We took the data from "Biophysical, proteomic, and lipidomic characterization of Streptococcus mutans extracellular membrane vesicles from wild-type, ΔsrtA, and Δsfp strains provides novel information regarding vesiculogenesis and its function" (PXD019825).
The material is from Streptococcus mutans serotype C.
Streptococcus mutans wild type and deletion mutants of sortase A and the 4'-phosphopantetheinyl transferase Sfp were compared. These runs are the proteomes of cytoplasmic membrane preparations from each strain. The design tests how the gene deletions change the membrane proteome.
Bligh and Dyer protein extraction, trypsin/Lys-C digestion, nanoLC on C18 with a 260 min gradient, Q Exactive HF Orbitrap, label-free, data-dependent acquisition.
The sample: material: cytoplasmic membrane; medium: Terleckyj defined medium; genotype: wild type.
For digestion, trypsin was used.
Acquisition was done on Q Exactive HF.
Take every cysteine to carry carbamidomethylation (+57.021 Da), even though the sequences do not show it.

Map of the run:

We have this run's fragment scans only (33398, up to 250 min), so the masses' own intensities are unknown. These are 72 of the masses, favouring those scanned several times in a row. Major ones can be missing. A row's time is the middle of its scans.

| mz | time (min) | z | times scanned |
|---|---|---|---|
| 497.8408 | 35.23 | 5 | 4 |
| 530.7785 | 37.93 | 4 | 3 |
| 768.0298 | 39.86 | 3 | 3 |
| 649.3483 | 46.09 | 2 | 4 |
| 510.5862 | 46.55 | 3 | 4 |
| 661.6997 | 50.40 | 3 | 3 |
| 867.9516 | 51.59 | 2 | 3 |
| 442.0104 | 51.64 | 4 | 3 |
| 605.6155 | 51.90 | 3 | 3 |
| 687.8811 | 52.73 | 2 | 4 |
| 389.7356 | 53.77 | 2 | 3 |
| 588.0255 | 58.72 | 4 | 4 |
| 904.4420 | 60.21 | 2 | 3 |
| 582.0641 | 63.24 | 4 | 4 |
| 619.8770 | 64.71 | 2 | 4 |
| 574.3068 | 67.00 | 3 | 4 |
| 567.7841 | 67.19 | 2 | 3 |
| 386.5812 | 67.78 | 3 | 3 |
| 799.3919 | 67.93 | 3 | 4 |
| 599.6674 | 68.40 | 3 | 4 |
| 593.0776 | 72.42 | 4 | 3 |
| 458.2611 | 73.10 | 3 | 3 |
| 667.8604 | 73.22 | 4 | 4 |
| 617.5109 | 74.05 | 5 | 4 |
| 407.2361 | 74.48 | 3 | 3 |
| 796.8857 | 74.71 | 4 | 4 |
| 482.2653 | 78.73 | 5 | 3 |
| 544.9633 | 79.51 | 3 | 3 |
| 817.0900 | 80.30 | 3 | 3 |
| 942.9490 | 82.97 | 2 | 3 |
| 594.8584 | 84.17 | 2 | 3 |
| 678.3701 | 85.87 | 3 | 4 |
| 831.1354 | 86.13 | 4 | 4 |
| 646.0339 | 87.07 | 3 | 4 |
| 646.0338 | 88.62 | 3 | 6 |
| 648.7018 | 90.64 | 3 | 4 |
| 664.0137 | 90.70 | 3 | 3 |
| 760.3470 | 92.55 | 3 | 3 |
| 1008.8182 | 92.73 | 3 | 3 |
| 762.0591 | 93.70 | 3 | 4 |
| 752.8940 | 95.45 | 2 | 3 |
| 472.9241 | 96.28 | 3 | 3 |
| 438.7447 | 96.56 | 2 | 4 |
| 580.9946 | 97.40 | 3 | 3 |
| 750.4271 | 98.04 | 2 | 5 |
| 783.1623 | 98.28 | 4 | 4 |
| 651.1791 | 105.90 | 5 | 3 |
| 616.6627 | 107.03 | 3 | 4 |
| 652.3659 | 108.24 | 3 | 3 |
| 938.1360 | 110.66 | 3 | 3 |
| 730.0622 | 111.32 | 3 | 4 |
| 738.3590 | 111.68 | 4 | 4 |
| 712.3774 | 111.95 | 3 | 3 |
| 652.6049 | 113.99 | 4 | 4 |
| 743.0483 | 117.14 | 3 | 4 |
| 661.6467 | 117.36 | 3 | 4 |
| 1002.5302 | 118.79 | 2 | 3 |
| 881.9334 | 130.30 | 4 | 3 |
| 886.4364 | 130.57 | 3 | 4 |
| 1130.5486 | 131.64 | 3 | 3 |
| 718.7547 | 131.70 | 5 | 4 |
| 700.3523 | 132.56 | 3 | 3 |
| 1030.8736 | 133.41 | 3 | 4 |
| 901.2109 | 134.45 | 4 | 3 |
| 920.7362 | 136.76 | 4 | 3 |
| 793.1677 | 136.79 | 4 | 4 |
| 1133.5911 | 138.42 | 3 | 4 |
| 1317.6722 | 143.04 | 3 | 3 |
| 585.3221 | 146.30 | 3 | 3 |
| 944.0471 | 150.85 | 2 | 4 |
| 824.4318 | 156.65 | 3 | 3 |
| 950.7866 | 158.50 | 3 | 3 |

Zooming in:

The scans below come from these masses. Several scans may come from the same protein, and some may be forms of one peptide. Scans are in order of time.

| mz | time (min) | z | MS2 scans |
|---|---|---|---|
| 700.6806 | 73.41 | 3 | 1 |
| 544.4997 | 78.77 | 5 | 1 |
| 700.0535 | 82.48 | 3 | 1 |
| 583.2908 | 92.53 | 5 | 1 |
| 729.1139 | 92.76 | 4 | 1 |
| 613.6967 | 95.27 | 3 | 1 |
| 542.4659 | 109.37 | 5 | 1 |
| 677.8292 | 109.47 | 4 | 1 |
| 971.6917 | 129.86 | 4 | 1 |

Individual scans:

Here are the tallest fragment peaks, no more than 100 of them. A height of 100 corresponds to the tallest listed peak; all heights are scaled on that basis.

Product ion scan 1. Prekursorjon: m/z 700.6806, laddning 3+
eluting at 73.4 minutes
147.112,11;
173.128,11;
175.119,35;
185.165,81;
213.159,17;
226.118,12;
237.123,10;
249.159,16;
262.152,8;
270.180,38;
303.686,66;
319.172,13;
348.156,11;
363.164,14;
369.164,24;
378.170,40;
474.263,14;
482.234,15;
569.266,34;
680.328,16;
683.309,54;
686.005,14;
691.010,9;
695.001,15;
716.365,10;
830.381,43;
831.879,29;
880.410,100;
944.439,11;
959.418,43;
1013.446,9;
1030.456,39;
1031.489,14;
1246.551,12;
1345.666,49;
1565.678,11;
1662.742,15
Peptide call: LVGAPPGYVGYEEAGQLTEK with a sodium ion in place of a proton (+21.982 Da); the site is not settled (confidence 40%) / another sequence or form (confidence 60%)
From: ATP-dependent Clp protease ATP-binding subunit (IGS65_005135, A0AAX1JZI0), if the peptide is right
Fragment annotation: 880.410 is y16(2+), 185.165 is a2, 270.180 is b3, 831.879 is y15(2+), 213.159 is b2, 1662.742 is y15, 695.001 is prec-17(3+), 226.118 is internal GAP, 1246.551 is y11, 147.112 is y1, 944.439 is y18(2+)

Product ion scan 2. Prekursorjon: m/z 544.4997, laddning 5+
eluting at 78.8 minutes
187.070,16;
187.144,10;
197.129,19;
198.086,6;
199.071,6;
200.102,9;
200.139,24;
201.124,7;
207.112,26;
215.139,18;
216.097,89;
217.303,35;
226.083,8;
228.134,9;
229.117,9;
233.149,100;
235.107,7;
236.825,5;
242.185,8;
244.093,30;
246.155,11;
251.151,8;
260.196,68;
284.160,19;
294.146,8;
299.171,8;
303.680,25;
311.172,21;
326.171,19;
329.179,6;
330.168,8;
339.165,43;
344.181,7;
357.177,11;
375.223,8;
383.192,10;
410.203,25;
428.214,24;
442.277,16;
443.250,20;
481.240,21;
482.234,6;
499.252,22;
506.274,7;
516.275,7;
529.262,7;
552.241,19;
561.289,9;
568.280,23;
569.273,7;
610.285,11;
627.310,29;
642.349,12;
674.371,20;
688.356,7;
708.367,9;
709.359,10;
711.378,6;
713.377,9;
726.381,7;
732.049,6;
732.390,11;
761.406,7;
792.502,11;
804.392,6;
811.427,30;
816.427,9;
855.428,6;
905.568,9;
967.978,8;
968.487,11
Peptide call: TNIPVGELKEKEQSQLIHLADDLK (confidence 90%)
From: ATP-dependent Clp protease ATP-binding subunit (IGS65_005135, A0AAX1JZI0)
Fragment annotation: 216.097 is b2, 260.196 is y2, 811.427 is y7, 311.172 is b3-18, 674.371 is y6, 732.390 is y19(3+) M+1, 383.192 is internal PVGE, 561.289 is y5, 242.185 is y2-18, 375.223 is y3, 732.049 is y19(3+), 199.071 is b2-17, 329.179 is b3, 198.086 is b2-18

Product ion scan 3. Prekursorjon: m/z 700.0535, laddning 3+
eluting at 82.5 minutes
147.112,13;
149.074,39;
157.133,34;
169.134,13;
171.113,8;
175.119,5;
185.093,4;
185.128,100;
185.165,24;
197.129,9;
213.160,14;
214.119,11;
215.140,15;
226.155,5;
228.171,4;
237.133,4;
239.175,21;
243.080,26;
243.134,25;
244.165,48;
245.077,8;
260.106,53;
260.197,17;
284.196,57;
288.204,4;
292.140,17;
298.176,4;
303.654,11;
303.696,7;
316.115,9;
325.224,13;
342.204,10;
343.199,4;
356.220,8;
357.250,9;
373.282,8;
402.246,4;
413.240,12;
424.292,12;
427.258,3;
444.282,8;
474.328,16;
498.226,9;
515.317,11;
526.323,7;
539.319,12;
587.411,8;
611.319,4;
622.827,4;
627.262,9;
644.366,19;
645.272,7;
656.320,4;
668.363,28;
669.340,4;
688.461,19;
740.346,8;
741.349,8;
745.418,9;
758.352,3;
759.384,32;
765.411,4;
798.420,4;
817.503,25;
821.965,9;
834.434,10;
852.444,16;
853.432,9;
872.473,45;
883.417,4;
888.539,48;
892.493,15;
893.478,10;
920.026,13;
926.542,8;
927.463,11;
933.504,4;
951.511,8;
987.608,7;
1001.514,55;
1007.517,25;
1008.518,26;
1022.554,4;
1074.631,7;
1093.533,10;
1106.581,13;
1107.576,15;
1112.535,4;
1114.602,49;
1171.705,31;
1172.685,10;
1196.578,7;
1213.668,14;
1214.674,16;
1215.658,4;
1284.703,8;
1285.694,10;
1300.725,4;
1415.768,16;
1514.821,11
Peptide call: MQPVKVDEPSVAETITILK (confidence 99%)
From: ATP-dependent Clp protease ATP-binding subunit (IGS65_005135, A0AAX1JZI0)
Fragment annotation: 260.106 is b2, 888.539 is y8, 1171.705 is y11, 668.363 is internal PVKVDE, 243.080 is b2-17, 817.503 is y7, 688.461 is y6, 260.197 is y2, 474.328 is y4, 1415.768 is y13, 147.112 is y1, 920.026 is y17(2+), 325.224 is internal PVK, 424.292 is internal PVKV, 539.319 is internal PVKVD, 1514.821 is y14, 927.463 is b8, 1093.533 is b10-18, 342.204 is b6(2+), 821.965 is y15(2+), 587.411 is y5, 373.282 is y3, 1074.631 is y10, 987.608 is y9, 343.199 is internal KVD, 798.420 is b7, 1300.725 is y12
Probable second peptide in the scan: IAVLEIDEASLPK, charge 2, m/z 699.40; its peaks: 185.128 is b2, 244.165 is y2, 284.196 is b3, 357.250 is y3, 444.282 is y4, 515.317 is y5, 526.323 is b5, 759.384 is y7, 872.473 is y8, 1001.514 is y9, 1114.602 is y10, 1213.668 is y11, 1284.703 is y12

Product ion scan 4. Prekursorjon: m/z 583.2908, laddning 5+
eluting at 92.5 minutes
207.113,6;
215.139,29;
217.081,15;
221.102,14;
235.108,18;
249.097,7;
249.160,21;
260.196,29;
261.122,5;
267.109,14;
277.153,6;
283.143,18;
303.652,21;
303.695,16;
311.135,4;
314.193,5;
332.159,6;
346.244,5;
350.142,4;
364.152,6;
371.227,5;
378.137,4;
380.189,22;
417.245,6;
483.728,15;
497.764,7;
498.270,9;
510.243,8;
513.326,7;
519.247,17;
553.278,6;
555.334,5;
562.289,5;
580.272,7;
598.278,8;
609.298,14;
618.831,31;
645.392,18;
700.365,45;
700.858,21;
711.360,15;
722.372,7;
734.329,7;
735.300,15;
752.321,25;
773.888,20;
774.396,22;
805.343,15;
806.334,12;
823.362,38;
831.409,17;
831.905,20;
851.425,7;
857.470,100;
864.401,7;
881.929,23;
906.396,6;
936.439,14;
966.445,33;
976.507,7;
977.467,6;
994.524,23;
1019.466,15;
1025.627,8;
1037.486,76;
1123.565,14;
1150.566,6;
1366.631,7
Peptide call: TIQEHIEDAITDFYLEHPDQKELK (confidence 99%)
From: ATP-dependent Clp protease ATP-binding subunit (IGS65_005135, A0AAX1JZI0)
Fragment annotation: 857.470 is y7, 1037.486 is b9, 700.365 is y11(2+), 966.445 is b8, 618.831 is y10(2+), 260.196 is y2, 215.139 is b2, 994.524 is y8, 881.929 is y14(2+), 380.189 is internal EHI, 774.396 is y12(2+) M+1, 249.160 is internal YL-28, 831.905 is y13(2+) M+1, 773.888 is y12(2+), 645.392 is y5, 283.143 is internal FY-28, 519.247 is b9(2+), 831.409 is y13(2+), 483.728 is b8(2+), 1019.466 is b9-18, 711.360 is internal PDQKEL, 217.081 is internal TD, 267.109 is internal EH, 1123.565 is y9, 609.298 is b5, 510.243 is b9-18(2+), 598.278 is internal PDQKE, 249.097 is internal EH-18, 722.372 is b6, 851.425 is b7, 1366.631 is b12, 976.507 is y8-18, 497.764 is y8(2+), 364.152 is internal TDF, 1150.566 is b10, 553.278 is y9-18(2+), 277.153 is internal YL, 562.289 is y9(2+), 371.227 is y3-18, 314.193 is y5-18(2+), 311.135 is internal FY, 350.142 is internal HPD

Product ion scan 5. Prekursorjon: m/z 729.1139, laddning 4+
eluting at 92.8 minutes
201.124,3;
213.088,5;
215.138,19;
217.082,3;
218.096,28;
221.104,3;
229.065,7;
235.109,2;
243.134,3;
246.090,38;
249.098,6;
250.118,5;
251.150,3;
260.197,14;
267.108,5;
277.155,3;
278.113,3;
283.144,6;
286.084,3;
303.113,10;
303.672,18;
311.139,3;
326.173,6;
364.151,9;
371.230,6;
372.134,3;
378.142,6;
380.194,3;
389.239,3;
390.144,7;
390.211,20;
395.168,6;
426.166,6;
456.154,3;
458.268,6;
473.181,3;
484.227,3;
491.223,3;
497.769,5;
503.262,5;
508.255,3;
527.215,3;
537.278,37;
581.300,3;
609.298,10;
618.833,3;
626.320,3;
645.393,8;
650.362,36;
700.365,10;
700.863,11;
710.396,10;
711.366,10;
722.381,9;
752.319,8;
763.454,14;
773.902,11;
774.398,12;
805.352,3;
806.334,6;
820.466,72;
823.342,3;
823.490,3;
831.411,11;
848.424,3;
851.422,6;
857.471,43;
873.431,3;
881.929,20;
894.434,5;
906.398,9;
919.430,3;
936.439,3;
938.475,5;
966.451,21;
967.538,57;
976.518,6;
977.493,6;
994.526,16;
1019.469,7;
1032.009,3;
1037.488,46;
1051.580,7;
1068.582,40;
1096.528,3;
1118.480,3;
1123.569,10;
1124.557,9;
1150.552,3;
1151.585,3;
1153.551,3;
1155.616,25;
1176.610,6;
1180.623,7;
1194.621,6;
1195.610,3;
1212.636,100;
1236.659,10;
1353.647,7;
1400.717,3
Peptide call: TIQEHIEDAITDFYLEHPDQKELK as its M+1 isotope (confidence 99%)
From: ATP-dependent Clp protease ATP-binding subunit (IGS65_005135, A0AAX1JZI0)
Fragment annotation: 1037.488 is b9, 857.471 is y7, 966.451 is b8, 881.929 is y14(2+), 215.138 is b2, 994.526 is y8, 260.197 is y2, 774.398 is y12(2+) M+1, 773.902 is y12(2+), 831.411 is y13(2+), 700.863 is y11(2+) M+1, 1236.659 is y10, 1123.569 is y9, 711.366 is internal PDQKEL, 609.298 is b5, 700.365 is y11(2+), 722.381 is b6, 364.151 is internal TDF, 645.393 is y5, 1019.469 is b9-18, 426.166 is internal DFY, 977.493 is y8-17, 851.422 is b7, 395.168 is internal QEH, 371.230 is y3-18, 326.173 is b3-17, 976.518 is y8-18, 497.769 is y8(2+), 938.475 is y15(2+), 581.300 is a5, 389.239 is y3, 380.194 is internal EHI, 527.215 is internal TDFY, 873.431 is y14-17(2+), 618.833 is y10(2+), 626.320 is b11(2+)

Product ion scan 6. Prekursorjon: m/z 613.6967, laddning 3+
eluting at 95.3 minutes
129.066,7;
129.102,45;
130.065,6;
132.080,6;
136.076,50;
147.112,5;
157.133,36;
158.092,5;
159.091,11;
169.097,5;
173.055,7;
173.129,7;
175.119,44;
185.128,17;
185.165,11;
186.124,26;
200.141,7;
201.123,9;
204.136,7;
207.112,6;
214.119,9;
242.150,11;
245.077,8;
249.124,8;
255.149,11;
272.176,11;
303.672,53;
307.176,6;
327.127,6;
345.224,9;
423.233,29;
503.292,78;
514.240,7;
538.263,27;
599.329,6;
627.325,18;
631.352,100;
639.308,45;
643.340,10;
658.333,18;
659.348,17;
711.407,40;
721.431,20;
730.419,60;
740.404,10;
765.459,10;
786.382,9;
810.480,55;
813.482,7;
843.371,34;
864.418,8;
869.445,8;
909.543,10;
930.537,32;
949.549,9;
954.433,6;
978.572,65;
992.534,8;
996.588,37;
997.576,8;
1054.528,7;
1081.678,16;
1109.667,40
Peptide call: NVIRLDVVSLVQGTGIR (confidence 99%)
From: ATP-dependent Clp protease ATP-binding subunit (IGS65_005135, A0AAX1JZI0)
Fragment annotation: 631.352 is y6, 503.292 is y5, 978.572 is b9-18, 730.419 is y7, 810.480 is b7, 175.119 is y1, 1109.667 is b10, 711.407 is b6, 996.588 is b9, 930.537 is y9, 186.124 is a2, 1081.678 is a10, 909.543 is b8, 214.119 is b2, 201.123 is internal SL, 345.224 is y3, 813.482 is y15(2+), 173.129 is internal SL-28, 307.176 is y6-18(2+), 158.092 is y1-17
Probable second peptide in the scan: AGFTHLLEQGFTDTFR, charge 3, m/z 613.97; its peaks: 129.066 is b2, 423.233 is y3, 514.240 is b5, 538.263 is y4, 627.325 is b6, 639.308 is y5, 740.404 is b7, 786.382 is y6, 869.445 is b8, 1054.528 is b10

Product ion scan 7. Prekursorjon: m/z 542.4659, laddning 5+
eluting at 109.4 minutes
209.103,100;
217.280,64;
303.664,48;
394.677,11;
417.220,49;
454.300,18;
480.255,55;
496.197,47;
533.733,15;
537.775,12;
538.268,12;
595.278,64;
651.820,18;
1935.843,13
Peptide call: AHPDVMHMFLQVLDDGRLTDGQGR (confidence 90%)
From: ATP-dependent Clp protease ATP-binding subunit (IGS65_005135, A0AAX1JZI0)
Fragment annotation: 209.103 is b2, 595.278 is y11(2+), 480.255 is y9(2+), 417.220 is y4, 651.820 is y12(2+), 454.300 is internal LQVL, 533.733 is b9(2+), 537.775 is y10(2+), 394.677 is b7(2+)

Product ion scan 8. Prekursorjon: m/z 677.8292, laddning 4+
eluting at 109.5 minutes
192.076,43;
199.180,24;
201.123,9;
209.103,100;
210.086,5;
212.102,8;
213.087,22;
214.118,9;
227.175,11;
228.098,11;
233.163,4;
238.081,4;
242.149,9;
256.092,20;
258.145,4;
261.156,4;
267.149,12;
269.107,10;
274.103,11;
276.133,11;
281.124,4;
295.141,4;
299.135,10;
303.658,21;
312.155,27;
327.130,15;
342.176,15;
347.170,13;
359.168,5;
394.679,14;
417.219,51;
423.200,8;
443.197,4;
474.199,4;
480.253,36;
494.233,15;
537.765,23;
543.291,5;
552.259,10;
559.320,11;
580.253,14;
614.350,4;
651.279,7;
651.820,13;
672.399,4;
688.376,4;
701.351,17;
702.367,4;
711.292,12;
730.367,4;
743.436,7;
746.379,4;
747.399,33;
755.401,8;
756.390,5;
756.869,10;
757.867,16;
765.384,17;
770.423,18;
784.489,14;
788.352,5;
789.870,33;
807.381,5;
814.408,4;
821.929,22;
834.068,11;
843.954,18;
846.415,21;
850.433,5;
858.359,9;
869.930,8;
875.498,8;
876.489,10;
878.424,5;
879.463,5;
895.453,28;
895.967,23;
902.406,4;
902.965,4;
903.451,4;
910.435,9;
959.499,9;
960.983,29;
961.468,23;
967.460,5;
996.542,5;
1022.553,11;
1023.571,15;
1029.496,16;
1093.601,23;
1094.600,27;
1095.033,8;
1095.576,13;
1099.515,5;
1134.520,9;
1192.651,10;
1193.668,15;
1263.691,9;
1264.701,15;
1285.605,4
Same neutral mass as scan 7, at another charge and at about the same time. Recurring here: scan 7's b2, b7(2+), y4, y9(2+), y10(2+) and y12(2+).
Peptide call: AHPDVMHMFLQVLDDGRLTDGQGR (confidence 99%)
From: ATP-dependent Clp protease ATP-binding subunit (IGS65_005135, A0AAX1JZI0)
Fragment annotation: 209.103 is b2, 417.219 is y4, 480.253 is y9(2+), 960.983 is y17(2+), 895.453 is y16(2+), 312.155 is internal PDV, 537.765 is y10(2+), 821.929 is y15(2+), 256.092 is internal TDG-18, 765.384 is y14(2+), 701.351 is y13(2+), 1029.496 is y18(2+), 394.679 is b7(2+), 580.253 is internal PDVMH, 651.820 is y12(2+), 711.292 is internal PDVMHM, 274.103 is internal TDG, 834.068 is y22(3+), 756.869 is y14-17(2+), 959.499 is y9, 1095.033 is y19(2+), 756.390 is y14-18(2+), 788.352 is b7, 746.379 is y7, 730.367 is y19(3+), 443.197 is internal PDVM, 1285.605 is y12-17

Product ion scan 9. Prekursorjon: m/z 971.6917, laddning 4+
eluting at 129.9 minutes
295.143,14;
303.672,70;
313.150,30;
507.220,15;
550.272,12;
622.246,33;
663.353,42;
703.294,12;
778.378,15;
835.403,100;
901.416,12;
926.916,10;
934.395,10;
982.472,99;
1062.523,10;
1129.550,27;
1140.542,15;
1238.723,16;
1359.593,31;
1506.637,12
Peptide call: TDPENGPLNHLSQQNSSSINPFFDDFFGDLNNFR (confidence 60%) / another sequence or form (confidence 40%)
From: ATP-dependent Clp protease ATP-binding subunit (IGS65_005135, A0AAX1JZI0), if the peptide is right
Fragment annotation: 835.403 is y7, 982.472 is y8, 663.353 is y5, 622.246 is internal PFFDD, 1359.593 is y11, 1129.550 is y9, 778.378 is y6, 507.220 is internal PFFD, 295.143 is internal FF, 550.272 is y4, 901.416 is b17-18(2+)

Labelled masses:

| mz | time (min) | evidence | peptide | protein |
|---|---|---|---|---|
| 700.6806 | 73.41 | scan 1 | LVGAPPGYVGYEEAGQLTEK with a sodium ion in place of a proton (+21.982 Da) (unlocalised) (only a guess) | ATP-dependent Clp protease ATP-binding subunit (A0AAX1JZI0), if the peptide is right |
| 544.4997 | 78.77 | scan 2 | TNIPVGELKEKEQSQLIHLADDLK | ATP-dependent Clp protease ATP-binding subunit (A0AAX1JZI0) |
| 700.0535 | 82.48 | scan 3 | MQPVKVDEPSVAETITILK | ATP-dependent Clp protease ATP-binding subunit (A0AAX1JZI0) |
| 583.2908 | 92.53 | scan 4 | TIQEHIEDAITDFYLEHPDQKELK | ATP-dependent Clp protease ATP-binding subunit (A0AAX1JZI0) |
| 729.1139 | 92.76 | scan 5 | TIQEHIEDAITDFYLEHPDQKELK as its M+1 isotope | ATP-dependent Clp protease ATP-binding subunit (A0AAX1JZI0) |
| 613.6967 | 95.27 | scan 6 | NVIRLDVVSLVQGTGIR | ATP-dependent Clp protease ATP-binding subunit (A0AAX1JZI0) |
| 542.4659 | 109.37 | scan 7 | AHPDVMHMFLQVLDDGRLTDGQGR | ATP-dependent Clp protease ATP-binding subunit (A0AAX1JZI0) |
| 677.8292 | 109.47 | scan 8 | AHPDVMHMFLQVLDDGRLTDGQGR | ATP-dependent Clp protease ATP-binding subunit (A0AAX1JZI0) |
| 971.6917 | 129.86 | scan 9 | TDPENGPLNHLSQQNSSSINPFFDDFFGDLNNFR (uncertain) | ATP-dependent Clp protease ATP-binding subunit (A0AAX1JZI0), if the peptide is right |

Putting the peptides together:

- Scans 2, 3, 4, 5, 6, 7 and 8: 5 peptides of ATP-dependent Clp protease ATP-binding subunit (IGS65_005135, A0AAX1JZI0). These scans cover residues 189-205, 285-303, 427-450, 565-588 and 704-727 of its 753 residues. Scans 1 and 9 may belong here too.